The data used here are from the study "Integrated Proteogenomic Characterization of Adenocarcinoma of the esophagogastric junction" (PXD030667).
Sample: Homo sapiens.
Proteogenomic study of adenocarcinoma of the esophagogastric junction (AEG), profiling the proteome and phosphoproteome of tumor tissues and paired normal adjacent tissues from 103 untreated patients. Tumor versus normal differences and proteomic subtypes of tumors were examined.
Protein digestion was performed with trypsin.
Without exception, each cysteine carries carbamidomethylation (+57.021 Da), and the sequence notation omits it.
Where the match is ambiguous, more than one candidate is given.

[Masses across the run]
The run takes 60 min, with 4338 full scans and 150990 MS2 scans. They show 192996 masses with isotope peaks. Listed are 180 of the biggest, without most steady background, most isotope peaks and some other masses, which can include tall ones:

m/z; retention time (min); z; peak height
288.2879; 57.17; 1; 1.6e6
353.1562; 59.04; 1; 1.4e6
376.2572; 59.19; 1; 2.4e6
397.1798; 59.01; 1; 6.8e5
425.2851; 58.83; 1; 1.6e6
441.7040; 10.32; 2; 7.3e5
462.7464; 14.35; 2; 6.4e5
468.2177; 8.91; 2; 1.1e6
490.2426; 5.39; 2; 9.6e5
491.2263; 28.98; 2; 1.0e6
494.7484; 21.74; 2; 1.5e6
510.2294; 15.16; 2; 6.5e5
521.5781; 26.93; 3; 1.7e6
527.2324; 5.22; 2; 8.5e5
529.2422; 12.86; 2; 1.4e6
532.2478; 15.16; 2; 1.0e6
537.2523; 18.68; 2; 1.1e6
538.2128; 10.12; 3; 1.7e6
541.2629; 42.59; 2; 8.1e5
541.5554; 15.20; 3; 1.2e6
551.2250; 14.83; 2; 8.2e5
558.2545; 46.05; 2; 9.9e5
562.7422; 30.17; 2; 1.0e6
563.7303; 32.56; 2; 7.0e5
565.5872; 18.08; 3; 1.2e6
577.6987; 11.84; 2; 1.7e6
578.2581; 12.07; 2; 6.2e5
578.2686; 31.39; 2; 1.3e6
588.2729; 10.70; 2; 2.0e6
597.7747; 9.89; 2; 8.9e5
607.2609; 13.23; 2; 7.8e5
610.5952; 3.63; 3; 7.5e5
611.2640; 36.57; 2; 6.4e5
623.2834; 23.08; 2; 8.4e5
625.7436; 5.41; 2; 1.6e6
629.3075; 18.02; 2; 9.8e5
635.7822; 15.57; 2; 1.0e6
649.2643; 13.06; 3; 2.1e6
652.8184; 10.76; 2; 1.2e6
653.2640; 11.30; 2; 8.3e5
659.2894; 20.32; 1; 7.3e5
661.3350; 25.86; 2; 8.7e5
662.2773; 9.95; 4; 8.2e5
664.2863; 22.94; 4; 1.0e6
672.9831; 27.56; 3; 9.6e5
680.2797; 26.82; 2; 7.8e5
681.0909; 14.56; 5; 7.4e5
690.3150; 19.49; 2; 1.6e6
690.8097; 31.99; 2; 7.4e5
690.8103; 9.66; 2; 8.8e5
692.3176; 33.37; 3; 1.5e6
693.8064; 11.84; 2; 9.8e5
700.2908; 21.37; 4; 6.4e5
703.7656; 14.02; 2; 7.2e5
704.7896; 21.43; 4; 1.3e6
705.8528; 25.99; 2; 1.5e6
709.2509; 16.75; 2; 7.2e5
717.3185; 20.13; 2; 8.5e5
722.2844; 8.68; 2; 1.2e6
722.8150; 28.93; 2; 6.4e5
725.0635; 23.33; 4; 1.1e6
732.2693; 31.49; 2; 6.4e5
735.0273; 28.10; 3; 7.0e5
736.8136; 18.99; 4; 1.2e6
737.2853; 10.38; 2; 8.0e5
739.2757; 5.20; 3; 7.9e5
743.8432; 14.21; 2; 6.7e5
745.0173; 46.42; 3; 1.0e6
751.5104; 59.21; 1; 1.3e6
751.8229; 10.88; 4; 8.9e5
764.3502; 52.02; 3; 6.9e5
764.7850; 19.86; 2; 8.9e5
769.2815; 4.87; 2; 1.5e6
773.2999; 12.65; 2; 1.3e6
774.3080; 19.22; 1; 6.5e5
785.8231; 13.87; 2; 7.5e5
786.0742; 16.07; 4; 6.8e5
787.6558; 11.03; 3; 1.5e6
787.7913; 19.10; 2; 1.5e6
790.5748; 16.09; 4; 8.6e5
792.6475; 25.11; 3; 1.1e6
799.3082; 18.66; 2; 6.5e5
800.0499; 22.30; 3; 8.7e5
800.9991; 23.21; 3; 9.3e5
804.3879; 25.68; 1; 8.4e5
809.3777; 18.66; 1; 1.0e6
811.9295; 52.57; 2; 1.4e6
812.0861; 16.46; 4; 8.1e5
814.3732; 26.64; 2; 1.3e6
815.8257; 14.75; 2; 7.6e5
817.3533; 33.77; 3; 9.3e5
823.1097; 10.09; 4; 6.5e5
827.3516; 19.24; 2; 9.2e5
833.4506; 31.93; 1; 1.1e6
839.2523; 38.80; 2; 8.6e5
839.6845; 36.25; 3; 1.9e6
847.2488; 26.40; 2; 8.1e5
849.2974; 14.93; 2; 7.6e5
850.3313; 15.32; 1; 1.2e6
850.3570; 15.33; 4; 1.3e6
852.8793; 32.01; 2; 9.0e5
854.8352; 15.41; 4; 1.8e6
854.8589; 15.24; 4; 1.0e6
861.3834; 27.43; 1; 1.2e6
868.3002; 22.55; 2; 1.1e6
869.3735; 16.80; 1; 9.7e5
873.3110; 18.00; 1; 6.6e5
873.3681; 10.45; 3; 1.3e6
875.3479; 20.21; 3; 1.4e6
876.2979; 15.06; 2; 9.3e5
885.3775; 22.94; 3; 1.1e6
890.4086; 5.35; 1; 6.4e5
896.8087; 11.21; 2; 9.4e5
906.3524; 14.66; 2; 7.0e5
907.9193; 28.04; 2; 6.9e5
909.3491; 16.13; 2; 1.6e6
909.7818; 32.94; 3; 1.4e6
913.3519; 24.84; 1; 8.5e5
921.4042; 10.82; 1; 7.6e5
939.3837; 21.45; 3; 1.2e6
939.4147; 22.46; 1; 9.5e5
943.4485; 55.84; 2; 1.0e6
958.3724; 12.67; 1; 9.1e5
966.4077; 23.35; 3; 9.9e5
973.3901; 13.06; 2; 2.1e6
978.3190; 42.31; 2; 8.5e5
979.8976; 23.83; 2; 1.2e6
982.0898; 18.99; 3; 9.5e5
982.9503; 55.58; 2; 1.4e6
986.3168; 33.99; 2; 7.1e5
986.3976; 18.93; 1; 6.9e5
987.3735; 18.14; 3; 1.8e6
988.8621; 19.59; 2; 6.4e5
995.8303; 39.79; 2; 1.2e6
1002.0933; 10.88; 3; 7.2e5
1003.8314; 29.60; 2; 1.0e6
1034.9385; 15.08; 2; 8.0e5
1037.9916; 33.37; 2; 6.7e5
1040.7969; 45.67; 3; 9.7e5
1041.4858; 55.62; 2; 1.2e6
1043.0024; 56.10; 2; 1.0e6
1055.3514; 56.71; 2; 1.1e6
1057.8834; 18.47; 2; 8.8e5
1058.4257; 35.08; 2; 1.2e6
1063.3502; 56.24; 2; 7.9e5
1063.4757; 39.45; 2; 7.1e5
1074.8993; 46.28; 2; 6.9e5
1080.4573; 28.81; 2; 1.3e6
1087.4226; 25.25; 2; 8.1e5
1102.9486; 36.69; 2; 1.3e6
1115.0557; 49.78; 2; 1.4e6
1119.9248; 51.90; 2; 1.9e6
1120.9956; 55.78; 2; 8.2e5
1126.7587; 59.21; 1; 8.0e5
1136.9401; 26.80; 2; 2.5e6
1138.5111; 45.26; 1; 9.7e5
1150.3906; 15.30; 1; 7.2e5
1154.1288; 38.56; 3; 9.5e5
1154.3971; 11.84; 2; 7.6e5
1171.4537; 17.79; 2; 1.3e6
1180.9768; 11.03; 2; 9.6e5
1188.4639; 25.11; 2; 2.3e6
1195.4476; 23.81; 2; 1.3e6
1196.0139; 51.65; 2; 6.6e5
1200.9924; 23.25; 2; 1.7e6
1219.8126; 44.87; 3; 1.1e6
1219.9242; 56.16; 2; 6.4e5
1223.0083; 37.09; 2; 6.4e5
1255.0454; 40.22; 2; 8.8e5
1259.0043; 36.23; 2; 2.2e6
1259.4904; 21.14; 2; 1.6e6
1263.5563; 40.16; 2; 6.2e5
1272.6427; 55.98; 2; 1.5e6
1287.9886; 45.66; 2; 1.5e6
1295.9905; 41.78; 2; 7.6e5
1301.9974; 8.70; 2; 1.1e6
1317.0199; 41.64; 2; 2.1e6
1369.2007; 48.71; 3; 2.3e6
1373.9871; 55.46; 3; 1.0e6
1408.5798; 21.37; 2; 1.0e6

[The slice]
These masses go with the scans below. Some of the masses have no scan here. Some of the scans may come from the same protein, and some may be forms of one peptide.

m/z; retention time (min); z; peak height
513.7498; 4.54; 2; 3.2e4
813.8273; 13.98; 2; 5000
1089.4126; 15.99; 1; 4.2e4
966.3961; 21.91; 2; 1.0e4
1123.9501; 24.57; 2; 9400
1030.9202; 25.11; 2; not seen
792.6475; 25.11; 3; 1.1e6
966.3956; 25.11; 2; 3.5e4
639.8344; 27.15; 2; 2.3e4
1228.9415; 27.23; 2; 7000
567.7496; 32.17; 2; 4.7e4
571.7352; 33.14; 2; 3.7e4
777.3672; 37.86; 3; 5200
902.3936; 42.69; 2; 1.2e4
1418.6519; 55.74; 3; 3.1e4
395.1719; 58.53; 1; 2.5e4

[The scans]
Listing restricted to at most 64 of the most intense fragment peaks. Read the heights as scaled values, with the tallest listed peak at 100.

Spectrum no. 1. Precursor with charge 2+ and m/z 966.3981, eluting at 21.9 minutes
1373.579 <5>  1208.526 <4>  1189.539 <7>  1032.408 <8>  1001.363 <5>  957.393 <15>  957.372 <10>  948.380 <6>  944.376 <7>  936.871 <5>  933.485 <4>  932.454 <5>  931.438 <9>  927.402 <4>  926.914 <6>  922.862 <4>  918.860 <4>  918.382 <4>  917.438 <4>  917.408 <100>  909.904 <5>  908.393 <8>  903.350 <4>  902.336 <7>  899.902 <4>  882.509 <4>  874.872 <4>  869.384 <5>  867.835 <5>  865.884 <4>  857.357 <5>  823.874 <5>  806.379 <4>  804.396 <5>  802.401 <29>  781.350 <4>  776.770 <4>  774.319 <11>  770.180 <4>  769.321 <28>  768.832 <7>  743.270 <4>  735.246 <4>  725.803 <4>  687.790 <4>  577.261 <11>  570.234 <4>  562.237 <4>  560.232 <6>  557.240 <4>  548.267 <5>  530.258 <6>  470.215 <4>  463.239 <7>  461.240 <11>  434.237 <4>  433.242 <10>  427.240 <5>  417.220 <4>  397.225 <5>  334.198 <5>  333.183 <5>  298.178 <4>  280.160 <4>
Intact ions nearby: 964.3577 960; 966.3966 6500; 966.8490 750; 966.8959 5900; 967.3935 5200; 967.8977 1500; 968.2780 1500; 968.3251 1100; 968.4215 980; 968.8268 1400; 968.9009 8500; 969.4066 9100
Likeliest peptide: PTVYS(+79.97)DEEEPKDESAR (0.99)
Source protein: Membrane-associated progesterone receptor component 1 (PGRMC1, O00264)
Peak identities: 577.261 y5 | 802.401 y7 | 931.438 y8 | 1189.539 y10 | 298.178 b3 | 461.240 b4 | 743.270 b6 | 1001.363 b8 | 560.232 y5-NH3 | 1373.579 y12-H3PO4 | 768.832 y13-H3PO4++ | 530.258 b5-H3PO4 | 1032.408 b9-H3PO4 | 917.408 precursor-H3PO4++ | 957.393 precursor-H2O++

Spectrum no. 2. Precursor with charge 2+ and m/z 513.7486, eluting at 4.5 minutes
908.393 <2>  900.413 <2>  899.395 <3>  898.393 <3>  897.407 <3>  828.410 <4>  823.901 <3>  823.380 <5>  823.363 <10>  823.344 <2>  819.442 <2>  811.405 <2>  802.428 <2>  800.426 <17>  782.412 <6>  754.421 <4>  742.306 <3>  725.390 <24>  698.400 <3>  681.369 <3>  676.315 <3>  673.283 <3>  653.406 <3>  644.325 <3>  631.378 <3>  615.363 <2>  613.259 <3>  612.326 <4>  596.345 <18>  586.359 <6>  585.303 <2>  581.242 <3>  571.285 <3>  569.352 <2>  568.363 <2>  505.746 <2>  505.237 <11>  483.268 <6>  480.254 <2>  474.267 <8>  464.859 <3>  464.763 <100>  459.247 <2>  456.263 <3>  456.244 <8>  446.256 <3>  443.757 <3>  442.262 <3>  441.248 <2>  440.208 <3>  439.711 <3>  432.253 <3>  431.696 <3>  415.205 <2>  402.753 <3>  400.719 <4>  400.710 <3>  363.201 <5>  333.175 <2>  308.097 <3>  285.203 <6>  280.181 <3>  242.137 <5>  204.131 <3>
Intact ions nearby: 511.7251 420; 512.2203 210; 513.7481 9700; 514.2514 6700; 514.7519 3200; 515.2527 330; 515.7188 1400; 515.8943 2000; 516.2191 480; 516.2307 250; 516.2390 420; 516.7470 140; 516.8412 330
Likeliest peptide: KRES(+79.97)IEGK (0.99)
Source protein: Lysine-specific demethylase 3B (KDM3B, Q7LBC6)
Peak identities: 204.131 y2 | 333.175 y3 | 446.256 y4 | 613.259 y5 | 742.306 y6 | 898.393 y7 | 285.203 b2 | 581.242 b4 | 823.363 b6 | 644.325 y6-H3PO4 | 800.426 y7-H3PO4 | 400.719 y7-H3PO4++ | 483.268 b4-H3PO4 | 242.137 b4-H3PO4++ | 596.345 b5-H3PO4 | 676.315 b5-H2O | 725.390 b6-H3PO4 | 363.201 b6-H3PO4++ | 782.412 b7-H3PO4 | 431.696 b7-H2O++ | 464.763 precursor-H3PO4++ | 505.237 precursor-NH3++

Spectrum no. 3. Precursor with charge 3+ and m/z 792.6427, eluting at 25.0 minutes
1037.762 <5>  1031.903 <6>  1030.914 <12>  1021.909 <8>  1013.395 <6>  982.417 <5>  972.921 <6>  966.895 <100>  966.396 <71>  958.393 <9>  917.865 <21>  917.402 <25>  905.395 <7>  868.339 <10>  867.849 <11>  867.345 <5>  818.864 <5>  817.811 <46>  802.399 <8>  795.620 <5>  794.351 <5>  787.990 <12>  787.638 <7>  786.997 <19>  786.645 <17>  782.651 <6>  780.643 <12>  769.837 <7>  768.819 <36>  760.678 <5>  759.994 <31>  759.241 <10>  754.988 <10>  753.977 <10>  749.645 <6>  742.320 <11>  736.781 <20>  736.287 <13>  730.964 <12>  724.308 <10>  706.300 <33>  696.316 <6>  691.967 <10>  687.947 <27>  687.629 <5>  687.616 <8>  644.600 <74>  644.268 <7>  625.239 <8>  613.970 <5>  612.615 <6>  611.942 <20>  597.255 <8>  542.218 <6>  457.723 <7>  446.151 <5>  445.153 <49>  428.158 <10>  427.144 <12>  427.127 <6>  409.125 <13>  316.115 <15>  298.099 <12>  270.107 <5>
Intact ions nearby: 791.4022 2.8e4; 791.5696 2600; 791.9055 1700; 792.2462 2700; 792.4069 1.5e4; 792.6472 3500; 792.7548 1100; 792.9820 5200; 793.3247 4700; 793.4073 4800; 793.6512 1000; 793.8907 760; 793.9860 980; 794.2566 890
Likeliest peptide: EGEEPTVYS(+79.97)DEEEPKDESAR (0.75) / EGEEPTVYSDEEEPKDES(+79.97)AR (0.10)
Source protein: Membrane-associated progesterone receptor component 1 (PGRMC1, O00264)
Peak identities for the leading candidate: 802.399 y7 | 736.287 y12++ | 817.811 y13++ | 867.345 y14++ | 917.865 y15++ | 966.396 y16++ | 1030.914 y17++ | 687.616 y17+++ | 316.115 b3 | 445.153 b4 | 542.218 b5 | 742.320 b7 | 905.395 b8 | 457.723 y8-NH3++ | 644.268 y11-NH3++ | 768.819 y13-H3PO4++ | 917.402 y16-H3PO4++ | 1021.909 y17-H2O++ | 298.099 b3-H2O | 427.144 b4-H2O | 625.239 b6-H2O | 724.308 b7-H2O | 1013.395 b17-H2O++ | 759.994 precursor-H3PO4+++ | 786.645 precursor-H2O+++ | 966.895 y16++ isotope

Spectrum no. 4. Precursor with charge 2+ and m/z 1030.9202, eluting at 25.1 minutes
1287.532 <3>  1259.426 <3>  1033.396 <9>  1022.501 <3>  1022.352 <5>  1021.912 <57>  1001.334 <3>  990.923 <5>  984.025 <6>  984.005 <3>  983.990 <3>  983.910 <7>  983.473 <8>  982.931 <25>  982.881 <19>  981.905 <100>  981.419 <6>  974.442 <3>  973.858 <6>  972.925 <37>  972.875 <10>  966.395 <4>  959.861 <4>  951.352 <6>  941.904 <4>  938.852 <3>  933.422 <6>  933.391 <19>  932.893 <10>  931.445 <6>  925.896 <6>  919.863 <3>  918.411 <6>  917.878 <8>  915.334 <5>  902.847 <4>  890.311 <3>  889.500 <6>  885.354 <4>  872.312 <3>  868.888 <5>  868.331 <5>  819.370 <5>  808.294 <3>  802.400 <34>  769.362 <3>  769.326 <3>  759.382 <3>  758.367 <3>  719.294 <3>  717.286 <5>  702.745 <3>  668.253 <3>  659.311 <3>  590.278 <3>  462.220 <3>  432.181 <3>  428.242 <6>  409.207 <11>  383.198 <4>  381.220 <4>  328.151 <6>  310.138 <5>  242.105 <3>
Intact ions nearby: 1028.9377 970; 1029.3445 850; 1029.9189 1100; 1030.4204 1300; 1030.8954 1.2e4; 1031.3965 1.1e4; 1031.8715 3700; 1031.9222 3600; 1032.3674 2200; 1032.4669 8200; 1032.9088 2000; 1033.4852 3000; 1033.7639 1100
Against scan 1, the neutral mass is about 129.04 Da heavier. Shared peaks include that scan's y7 and y8. Moved by the same mass: that scan's b4 to 590.278 (b5 here), b6 to 872.312 (b7 here).
Likeliest peptide: EPTVYS(+79.97)DEEEPKDESAR (0.85) / EPTVY(+79.97)SDEEEPKDESAR (0.15)
Source protein: Membrane-associated progesterone receptor component 1 (PGRMC1, O00264)
Peak identities for the leading candidate: 802.400 y7 | 931.445 y8 | 917.878 y15++ | 966.395 y16++ | 328.151 b3 | 590.278 b5 | 872.312 b7 | 1001.334 b8 | 1259.426 b10 | 1287.532 y11-NH3 | 868.888 y15-H3PO4++ | 310.138 b3-H2O | 409.207 b4-H2O | 659.311 b6-H3PO4 | 1021.912 precursor-H2O++

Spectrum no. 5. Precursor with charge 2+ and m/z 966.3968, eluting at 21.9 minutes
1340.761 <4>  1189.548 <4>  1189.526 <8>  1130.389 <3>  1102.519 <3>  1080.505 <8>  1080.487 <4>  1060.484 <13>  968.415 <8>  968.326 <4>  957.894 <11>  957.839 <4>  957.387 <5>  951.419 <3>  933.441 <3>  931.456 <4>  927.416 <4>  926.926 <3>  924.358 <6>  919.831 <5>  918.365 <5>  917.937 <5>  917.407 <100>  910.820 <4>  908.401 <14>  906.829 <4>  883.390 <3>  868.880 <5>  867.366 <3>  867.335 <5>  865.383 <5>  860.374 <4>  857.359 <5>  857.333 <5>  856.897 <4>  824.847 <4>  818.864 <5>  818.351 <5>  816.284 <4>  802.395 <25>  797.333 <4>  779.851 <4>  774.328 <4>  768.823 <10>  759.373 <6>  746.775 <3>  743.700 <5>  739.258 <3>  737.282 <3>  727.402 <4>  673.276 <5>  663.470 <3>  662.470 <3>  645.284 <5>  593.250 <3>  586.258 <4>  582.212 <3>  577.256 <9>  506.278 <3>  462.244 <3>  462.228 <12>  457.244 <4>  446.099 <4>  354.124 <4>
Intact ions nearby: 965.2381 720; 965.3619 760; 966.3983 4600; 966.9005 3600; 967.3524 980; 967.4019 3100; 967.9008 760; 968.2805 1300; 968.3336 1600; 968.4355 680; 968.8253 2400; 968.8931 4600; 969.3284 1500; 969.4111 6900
The same precursor as scan 1 and at about the same time. Recurring here: that scan's y5, y7, y8 and y10.
Likeliest peptide: PTVYS(+79.97)DEEEPKDESAR (0.85)
Source protein: Membrane-associated progesterone receptor component 1 (PGRMC1, O00264)
Peak identities: 462.228 y4 | 577.256 y5 | 802.395 y7 | 931.456 y8 | 1060.484 y9 | 1189.526 y10 | 867.335 y14++ | 1130.389 b9 | 586.258 y10-H2O++ | 768.823 y13-H3PO4++ | 818.351 y14-H3PO4++ | 868.880 y15-H3PO4++ | 645.284 b6-H3PO4 | 774.328 b7-H3PO4 | 917.407 precursor-H3PO4++ | 957.387 precursor-H2O++ | 957.894 precursor-NH3++

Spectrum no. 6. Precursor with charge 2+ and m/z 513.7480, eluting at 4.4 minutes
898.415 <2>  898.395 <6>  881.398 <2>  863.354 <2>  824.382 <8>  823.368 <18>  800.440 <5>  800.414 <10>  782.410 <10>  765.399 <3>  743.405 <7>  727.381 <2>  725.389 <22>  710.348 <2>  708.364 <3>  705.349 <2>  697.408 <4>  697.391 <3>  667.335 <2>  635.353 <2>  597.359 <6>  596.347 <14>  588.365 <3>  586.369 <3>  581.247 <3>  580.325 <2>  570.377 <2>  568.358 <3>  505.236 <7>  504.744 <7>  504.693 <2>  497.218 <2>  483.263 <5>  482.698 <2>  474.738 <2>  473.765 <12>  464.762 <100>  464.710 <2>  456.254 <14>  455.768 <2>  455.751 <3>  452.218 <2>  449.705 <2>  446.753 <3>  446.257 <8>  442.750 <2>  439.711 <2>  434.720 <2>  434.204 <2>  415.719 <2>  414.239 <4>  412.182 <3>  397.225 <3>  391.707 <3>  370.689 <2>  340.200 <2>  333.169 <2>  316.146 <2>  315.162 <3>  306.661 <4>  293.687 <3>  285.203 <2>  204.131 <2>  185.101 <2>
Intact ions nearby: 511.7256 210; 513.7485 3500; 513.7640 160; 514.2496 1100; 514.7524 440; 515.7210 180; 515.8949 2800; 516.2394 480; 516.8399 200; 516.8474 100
The same precursor as scan 2 and at about the same time. Shared peaks include scan 2's b2, b4, b6, y2, y3, y4 and y7.
Likeliest peptide: KRES(+79.97)IEGK (0.99)
Source protein: Lysine-specific demethylase 3B (KDM3B, Q7LBC6)
Peak identities: 204.131 y2 | 333.169 y3 | 446.257 y4 | 898.395 y7 | 449.705 y7++ | 285.203 b2 | 414.239 b3 | 581.247 b4 | 823.368 b6 | 412.182 b6++ | 315.162 y3-H2O | 316.146 y3-NH3 | 800.414 y7-H3PO4 | 397.225 b3-NH3 | 483.263 b4-H3PO4 | 596.347 b5-H3PO4 | 725.389 b6-H3PO4 | 782.410 b7-H3PO4 | 863.354 b7-NH3 | 391.707 b7-H3PO4++ | 464.762 precursor-H3PO4++ | 504.744 precursor-H2O++ | 505.236 precursor-NH3++

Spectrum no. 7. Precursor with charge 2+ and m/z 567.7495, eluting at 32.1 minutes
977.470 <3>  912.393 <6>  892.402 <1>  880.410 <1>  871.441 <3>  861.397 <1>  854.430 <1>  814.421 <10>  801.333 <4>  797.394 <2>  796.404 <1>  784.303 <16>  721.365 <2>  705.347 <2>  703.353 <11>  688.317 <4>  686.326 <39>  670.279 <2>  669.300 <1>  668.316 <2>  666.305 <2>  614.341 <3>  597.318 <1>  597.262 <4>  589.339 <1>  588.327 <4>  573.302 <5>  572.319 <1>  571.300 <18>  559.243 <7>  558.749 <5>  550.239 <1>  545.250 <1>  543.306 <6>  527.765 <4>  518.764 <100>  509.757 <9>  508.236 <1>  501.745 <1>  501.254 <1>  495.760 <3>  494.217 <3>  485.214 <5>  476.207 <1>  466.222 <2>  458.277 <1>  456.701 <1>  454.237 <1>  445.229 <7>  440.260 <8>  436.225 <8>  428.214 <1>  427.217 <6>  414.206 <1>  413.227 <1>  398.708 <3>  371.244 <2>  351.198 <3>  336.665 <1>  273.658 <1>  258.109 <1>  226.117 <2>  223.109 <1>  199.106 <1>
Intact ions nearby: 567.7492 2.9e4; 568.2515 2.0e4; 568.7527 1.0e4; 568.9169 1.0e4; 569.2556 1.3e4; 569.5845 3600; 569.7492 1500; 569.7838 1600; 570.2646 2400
Likeliest peptide: RTLS(+79.97)MDKGF (0.90) / RT(+79.97)LSMDKGF (0.10)
Source protein: ATP-dependent 6-phosphofructokinase, liver type (PFKL, P17858)
Peak identities for the leading candidate: 223.109 y2 | 351.198 y3 | 466.222 y4 | 597.262 y5 | 371.244 b3 | 784.303 b6 | 912.393 b7 | 456.701 b7++ | 485.214 b8++ | 880.410 y8-H3PO4 | 440.260 b4-H3PO4 | 571.300 b5-H3PO4 | 686.326 b6-H3PO4 | 814.421 b7-H3PO4 | 871.441 b8-H3PO4 | 436.225 b8-H3PO4++ | 476.207 b8-H2O++ | 518.764 precursor-H3PO4++ | 558.749 precursor-H2O++ | 559.243 precursor-NH3++

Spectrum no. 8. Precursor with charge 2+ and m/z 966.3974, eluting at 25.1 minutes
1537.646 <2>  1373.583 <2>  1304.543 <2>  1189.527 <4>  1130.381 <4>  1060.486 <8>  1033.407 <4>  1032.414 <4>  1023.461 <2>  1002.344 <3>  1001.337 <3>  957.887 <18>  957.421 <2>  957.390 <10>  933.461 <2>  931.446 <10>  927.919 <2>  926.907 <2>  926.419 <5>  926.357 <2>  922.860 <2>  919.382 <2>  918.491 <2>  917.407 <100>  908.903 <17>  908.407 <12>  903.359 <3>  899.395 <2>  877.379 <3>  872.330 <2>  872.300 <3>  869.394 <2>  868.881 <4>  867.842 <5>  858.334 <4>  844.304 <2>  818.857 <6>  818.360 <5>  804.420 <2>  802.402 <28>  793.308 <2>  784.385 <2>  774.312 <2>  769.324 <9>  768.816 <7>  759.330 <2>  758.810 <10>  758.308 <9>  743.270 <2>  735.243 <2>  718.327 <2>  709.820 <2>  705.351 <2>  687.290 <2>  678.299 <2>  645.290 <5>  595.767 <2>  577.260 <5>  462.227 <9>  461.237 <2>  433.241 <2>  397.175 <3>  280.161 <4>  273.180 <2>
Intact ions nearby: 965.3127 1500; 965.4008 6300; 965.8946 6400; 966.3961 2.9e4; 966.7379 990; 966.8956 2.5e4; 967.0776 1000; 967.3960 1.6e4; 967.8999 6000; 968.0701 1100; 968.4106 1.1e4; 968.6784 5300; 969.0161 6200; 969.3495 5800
Same precursor as scan 5, but 3 min later. Shared peaks include that scan's b9, y4, y5, y7, y8, y9 and y10.
Likeliest peptide: PTVYS(+79.97)DEEEPKDESAR (0.99)
Source protein: Membrane-associated progesterone receptor component 1 (PGRMC1, O00264)
Peak identities: 462.227 y4 | 577.260 y5 | 705.351 y6 | 802.402 y7 | 931.446 y8 | 1060.486 y9 | 1189.527 y10 | 1304.543 y11 | 461.237 b4 | 743.270 b6 | 872.300 b7 | 1001.337 b8 | 1130.381 b9 | 784.385 y7-H2O | 1373.583 y12-H3PO4 | 687.290 y12-H3PO4++ | 768.816 y13-H3PO4++ | 818.360 y14-H3PO4++ | 858.334 y14-H2O++ | 868.881 y15-H3PO4++ | 280.161 b3-H2O | 645.290 b6-H3PO4 | 903.359 b8-H3PO4 | 1032.414 b9-H3PO4 | 433.241 a4 | 844.304 a7 | 917.407 precursor-H3PO4++ | 957.390 precursor-H2O++ | 957.887 precursor-NH3++ | 769.324 y13-H3PO4++ isotope | 818.857 y14-H3PO4++ isotope | 1002.344 b8 isotope

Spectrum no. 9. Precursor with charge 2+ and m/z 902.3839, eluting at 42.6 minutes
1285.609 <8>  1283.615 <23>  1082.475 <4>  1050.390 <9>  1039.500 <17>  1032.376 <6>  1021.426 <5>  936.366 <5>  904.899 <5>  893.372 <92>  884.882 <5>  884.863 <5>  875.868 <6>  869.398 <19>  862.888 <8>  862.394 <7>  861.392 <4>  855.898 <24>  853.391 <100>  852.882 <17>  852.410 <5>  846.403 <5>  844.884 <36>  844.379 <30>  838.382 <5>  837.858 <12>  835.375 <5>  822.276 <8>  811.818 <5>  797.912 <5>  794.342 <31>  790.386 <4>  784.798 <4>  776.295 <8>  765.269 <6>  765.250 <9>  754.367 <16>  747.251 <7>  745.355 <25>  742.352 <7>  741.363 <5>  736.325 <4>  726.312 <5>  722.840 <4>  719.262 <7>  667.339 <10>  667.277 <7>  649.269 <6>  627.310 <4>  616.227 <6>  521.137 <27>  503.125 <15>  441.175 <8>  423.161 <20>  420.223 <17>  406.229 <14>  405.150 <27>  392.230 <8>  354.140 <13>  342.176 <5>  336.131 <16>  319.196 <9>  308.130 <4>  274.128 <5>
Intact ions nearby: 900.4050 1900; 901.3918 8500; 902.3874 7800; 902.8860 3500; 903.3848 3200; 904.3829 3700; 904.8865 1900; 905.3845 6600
Likeliest peptide: ESHS(+79.97)PFGLDSFNSTAK (0.99)
Source protein: Lysine-specific demethylase 3B (KDM3B, Q7LBC6)
Peak identities: 319.196 y3 | 406.229 y4 | 667.339 y6 | 754.367 y7 | 869.398 y8 | 1039.500 y10 | 1283.615 y12 | 794.342 y14++ | 837.858 y15++ | 354.140 b3 | 521.137 b4 | 822.276 b7 | 1050.390 b9 | 745.355 y14-H3PO4++ | 336.131 b3-H2O | 423.161 b4-H3PO4 | 503.125 b4-H2O | 667.277 b6-H3PO4 | 747.251 b6-H2O | 1032.376 b9-H2O | 784.798 b14-H2O++ | 853.391 precursor-H3PO4++ | 893.372 precursor-H2O++

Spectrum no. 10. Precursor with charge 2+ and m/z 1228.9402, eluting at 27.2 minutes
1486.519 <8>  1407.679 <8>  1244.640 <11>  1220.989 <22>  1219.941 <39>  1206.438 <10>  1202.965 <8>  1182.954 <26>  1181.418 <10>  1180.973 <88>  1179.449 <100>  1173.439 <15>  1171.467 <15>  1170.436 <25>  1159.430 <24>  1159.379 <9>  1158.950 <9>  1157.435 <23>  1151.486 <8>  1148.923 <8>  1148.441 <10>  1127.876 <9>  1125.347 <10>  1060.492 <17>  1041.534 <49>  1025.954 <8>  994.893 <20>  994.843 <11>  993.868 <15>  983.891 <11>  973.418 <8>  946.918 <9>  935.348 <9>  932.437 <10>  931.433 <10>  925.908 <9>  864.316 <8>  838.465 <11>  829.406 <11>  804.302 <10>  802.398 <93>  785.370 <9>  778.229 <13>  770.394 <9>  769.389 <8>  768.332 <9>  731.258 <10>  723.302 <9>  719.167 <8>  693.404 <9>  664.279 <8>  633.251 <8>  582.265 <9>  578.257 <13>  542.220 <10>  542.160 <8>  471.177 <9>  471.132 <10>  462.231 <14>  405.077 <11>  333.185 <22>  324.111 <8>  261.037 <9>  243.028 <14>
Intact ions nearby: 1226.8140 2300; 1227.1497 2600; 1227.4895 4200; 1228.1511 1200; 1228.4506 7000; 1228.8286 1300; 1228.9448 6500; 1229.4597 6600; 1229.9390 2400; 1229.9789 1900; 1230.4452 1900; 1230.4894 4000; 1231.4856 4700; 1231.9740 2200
Likeliest peptide: EGEEPTVY(+79.97)S(+79.97)DEEEPKDESAR with an M+1 precursor (0.40) / EGEEPT(+79.97)VYS(+79.97)DEEEPKDESAR with an M+1 precursor (0.20) / EGEEPT(+79.97)VY(+79.97)SDEEEPKDESAR with an M+1 precursor (0.10)
Source protein: Membrane-associated progesterone receptor component 1 (PGRMC1, O00264), if the peptide is right
Peak identities for the leading candidate: 333.185 y3 | 462.231 y4 | 802.398 y7 | 931.433 y8 | 1060.492 y9 | 785.370 y7-NH3 | 1179.449 precursor-H3PO4++ | 1219.941 precursor-NH3++ | 932.437 y8 isotope

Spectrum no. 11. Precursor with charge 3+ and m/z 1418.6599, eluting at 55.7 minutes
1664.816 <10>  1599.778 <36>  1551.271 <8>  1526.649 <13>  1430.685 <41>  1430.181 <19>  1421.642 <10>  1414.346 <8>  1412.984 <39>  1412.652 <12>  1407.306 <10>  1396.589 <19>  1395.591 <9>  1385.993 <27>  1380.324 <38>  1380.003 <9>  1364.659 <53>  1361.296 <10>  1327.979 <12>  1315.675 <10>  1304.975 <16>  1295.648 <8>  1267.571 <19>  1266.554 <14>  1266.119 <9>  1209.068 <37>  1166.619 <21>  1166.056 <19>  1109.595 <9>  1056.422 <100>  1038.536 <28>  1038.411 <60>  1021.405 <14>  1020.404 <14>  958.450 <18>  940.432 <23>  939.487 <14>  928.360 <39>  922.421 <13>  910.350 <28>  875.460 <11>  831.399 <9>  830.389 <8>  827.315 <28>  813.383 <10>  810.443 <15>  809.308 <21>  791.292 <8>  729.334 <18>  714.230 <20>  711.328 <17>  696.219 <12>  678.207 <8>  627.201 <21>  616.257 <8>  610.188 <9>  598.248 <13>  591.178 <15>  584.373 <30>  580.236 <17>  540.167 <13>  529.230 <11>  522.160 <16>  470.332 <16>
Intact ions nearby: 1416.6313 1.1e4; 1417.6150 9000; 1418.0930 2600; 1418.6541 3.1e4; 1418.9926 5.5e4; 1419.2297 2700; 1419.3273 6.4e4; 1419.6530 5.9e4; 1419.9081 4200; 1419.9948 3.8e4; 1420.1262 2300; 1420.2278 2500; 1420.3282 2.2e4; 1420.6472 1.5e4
Likeliest peptide: SSS(+79.97)PTSSLTQPIEMPTLSSS(+79.97)PTEERPTVGPGQQDNPLLK (0.40) / SSS(+79.97)PTSSLTQPIEMPTLSS(+79.97)SPTEERPTVGPGQQDNPLLK (0.10) / SS(+79.97)SPTSSLTQPIEMPTLSSS(+79.97)PTEERPTVGPGQQDNPLLK (0.10) / SSS(+79.97)PTSSLTQPIEMPTLS(+79.97)SSPTEERPTVGPGQQDNPLLK (0.10)
Source protein: Lysine-specific demethylase 3B (KDM3B, Q7LBC6), if the peptide is right
Peak identities for the leading candidate: 470.332 y4 | 584.373 y5 | 1109.595 y10 | 1166.619 y11 | 810.443 y15++ | 939.487 y17++ | 1038.536 y19++ | 1209.068 y22++ | 1364.659 y25++ | 1430.181 y26++ | 1599.778 y29++ | 540.167 b5 | 627.201 b6 | 714.230 b7 | 827.315 b8 | 928.360 b9 | 1056.422 b10 | 1266.554 b12 | 1395.591 b13 | 1526.649 b14 | 1315.675 y25-H3PO4++ | 522.160 b5-H2O | 529.230 b6-H3PO4 | 616.257 b7-H3PO4 | 696.219 b7-H2O | 729.334 b8-H3PO4 | 809.308 b8-H2O | 830.389 b9-H3PO4 | 910.350 b9-H2O | 958.450 b10-H3PO4 | 1038.411 b10-H2O | 1385.993 precursor-H3PO4+++ | 1412.652 precursor-H2O+++ | 1412.984 precursor-NH3+++ | 1430.685 y26++ isotope

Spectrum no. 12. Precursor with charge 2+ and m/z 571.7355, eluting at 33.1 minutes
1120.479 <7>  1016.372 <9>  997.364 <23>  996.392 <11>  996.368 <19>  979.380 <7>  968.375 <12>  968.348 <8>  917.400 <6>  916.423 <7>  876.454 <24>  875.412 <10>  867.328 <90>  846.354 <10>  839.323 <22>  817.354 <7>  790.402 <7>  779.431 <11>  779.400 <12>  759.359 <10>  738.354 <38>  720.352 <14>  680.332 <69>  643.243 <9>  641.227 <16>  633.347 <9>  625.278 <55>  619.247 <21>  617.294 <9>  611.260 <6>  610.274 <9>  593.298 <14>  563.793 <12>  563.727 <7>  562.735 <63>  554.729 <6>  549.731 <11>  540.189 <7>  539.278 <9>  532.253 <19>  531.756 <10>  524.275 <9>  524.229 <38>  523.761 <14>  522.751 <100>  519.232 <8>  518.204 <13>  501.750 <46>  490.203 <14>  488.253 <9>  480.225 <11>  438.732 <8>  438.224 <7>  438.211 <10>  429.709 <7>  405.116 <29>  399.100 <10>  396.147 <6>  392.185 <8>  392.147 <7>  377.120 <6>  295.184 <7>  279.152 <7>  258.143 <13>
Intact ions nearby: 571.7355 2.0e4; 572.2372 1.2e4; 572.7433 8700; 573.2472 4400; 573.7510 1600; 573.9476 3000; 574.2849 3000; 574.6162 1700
Likeliest peptide: no confident match

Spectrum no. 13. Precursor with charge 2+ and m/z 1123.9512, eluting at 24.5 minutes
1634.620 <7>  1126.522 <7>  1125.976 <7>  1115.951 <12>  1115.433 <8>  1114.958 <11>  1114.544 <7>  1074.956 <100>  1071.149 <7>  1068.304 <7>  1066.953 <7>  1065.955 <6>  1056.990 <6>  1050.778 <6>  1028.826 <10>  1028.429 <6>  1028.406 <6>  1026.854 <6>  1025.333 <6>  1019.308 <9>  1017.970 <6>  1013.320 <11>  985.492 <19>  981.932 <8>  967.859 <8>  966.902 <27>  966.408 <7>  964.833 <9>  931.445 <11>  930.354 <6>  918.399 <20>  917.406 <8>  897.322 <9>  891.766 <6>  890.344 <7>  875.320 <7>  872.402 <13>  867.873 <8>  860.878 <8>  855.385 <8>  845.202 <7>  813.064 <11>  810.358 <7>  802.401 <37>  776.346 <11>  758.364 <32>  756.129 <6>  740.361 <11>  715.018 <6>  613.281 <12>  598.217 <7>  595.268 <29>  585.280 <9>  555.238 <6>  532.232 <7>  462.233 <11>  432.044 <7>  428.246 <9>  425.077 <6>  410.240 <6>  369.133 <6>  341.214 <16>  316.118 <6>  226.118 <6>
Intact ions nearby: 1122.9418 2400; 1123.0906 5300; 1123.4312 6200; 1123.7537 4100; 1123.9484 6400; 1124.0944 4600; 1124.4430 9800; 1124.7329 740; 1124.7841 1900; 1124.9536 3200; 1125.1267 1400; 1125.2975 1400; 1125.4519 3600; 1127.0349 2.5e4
Against scan 4, this peptide measures about 186.06 Da heavier. Shared peaks include scan 4's y7, y8 and y16++. Moved by the same mass: scan 4's b5 to 776.346 (b7 here).
Likeliest peptide: GEEPTVYS(+79.97)DEEEPKDESAR (0.85)
Source protein: Membrane-associated progesterone receptor component 1 (PGRMC1, O00264)
Peak identities: 462.233 y4 | 802.401 y7 | 931.445 y8 | 595.268 y10++ | 1634.620 y13 | 966.408 y16++ | 316.118 b3 | 613.281 b6 | 776.346 b7 | 917.406 y16-H3PO4++ | 981.932 y17-H3PO4++ | 1074.956 precursor-H3PO4++ | 1114.958 precursor-H2O++ | 1115.433 precursor-NH3++

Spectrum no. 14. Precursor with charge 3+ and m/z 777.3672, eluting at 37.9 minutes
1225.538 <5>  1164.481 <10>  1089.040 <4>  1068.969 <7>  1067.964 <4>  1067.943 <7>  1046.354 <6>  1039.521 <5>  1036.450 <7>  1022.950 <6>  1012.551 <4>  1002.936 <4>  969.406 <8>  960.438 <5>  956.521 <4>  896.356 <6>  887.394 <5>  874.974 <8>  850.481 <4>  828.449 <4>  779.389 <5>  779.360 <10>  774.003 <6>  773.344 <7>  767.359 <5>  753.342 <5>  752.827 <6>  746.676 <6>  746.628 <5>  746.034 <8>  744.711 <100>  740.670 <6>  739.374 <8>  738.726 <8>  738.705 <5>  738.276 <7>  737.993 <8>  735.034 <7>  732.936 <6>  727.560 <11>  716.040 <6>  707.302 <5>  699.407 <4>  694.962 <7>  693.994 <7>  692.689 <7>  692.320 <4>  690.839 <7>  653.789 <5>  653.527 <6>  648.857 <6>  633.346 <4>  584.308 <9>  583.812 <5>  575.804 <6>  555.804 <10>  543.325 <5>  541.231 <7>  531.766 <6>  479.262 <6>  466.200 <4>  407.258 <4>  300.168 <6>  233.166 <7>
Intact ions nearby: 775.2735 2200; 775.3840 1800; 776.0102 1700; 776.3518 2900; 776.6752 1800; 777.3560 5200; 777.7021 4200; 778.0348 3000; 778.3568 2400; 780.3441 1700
Likeliest peptide: SS(+79.97)PTEERPTVGPGQQDNPLLK (0.25) / S(+79.97)SPTEERPTVGPGQQDNPLLK (0.05)
Source protein: Lysine-specific demethylase 3B (KDM3B, Q7LBC6), if the peptide is right
Peak identities for the leading candidate: 699.407 y6 | 1012.551 y9 | 583.812 y11++ | 633.346 y12++ | 874.974 y16++ | 1164.481 b10 | 767.359 b15-H3PO4++ | 744.711 precursor-H3PO4+++

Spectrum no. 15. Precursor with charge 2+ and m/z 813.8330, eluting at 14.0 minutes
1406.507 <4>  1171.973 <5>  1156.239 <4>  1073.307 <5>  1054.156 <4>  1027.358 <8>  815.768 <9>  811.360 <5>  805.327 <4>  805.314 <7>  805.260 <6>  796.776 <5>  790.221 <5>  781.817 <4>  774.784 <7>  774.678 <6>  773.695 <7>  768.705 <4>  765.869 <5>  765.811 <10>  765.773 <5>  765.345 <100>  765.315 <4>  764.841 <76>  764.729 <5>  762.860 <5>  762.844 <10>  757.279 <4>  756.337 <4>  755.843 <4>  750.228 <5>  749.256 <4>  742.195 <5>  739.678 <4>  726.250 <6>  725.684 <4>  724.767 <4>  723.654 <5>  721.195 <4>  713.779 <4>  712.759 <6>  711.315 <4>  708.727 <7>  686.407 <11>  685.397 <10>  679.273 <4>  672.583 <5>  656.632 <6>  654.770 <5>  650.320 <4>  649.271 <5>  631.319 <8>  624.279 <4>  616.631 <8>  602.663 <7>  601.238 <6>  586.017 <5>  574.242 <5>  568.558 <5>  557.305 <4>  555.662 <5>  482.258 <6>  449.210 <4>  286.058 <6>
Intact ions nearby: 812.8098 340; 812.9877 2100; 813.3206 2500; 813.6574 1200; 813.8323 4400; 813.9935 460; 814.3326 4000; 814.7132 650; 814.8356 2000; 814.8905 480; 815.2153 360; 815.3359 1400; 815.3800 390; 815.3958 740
Likeliest peptide: S(+79.97)NEEGSEEKGPEVR (0.35) / SNEEGS(+79.97)EEKGPEVR (0.25)
Source protein: 14-3-3 protein sigma (SFN, P31947), if the peptide is right
Peak identities for the leading candidate: 557.305 y5 | 685.397 y6 | 764.841 precursor-H3PO4++ | 805.327 precursor-NH3++ | 765.345 precursor-H3PO4++ isotope

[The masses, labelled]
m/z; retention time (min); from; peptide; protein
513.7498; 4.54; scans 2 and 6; KRES(+79.97)IEGK; KDM3B
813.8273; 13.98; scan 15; S(+79.97)NEEGSEEKGPEVR (only a guess); SFN, if the peptide is right
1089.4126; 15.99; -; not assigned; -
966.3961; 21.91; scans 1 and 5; PTVYS(+79.97)DEEEPKDESAR; PGRMC1
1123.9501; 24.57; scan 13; GEEPTVYS(+79.97)DEEEPKDESAR; PGRMC1
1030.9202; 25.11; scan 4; EPTVYS(+79.97)DEEEPKDESAR (site uncertain); PGRMC1
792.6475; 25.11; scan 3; EGEEPTVYS(+79.97)DEEEPKDESAR (site uncertain); PGRMC1
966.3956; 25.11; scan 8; PTVYS(+79.97)DEEEPKDESAR; PGRMC1
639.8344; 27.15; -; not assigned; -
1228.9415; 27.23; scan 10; EGEEPTVY(+79.97)S(+79.97)DEEEPKDESAR with an M+1 precursor (only a guess); PGRMC1, if the peptide is right
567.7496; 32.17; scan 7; RTLS(+79.97)MDKGF (site uncertain); PFKL
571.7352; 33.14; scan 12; not assigned; -
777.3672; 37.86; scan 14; SS(+79.97)PTEERPTVGPGQQDNPLLK (only a guess); KDM3B, if the peptide is right
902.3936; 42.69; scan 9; ESHS(+79.97)PFGLDSFNSTAK; KDM3B
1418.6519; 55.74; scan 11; SSS(+79.97)PTSSLTQPIEMPTLSSS(+79.97)PTEERPTVGPGQQDNPLLK (only a guess); KDM3B, if the peptide is right
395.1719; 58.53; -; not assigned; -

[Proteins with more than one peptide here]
- Scans 1, 3, 4, 5, 8 and 13: 4 peptides of Membrane-associated progesterone receptor component 1 (PGRMC1, O00264). These scans cover residues 173-192 of its 195 residues. Scan 10 may belong here too.
- Scans 2, 6 and 9: 2 peptides of Lysine-specific demethylase 3B (KDM3B, Q7LBC6). These scans cover residues 275-282 and 1250-1265 of its 1761 residues. Scans 11 and 14 may belong here too.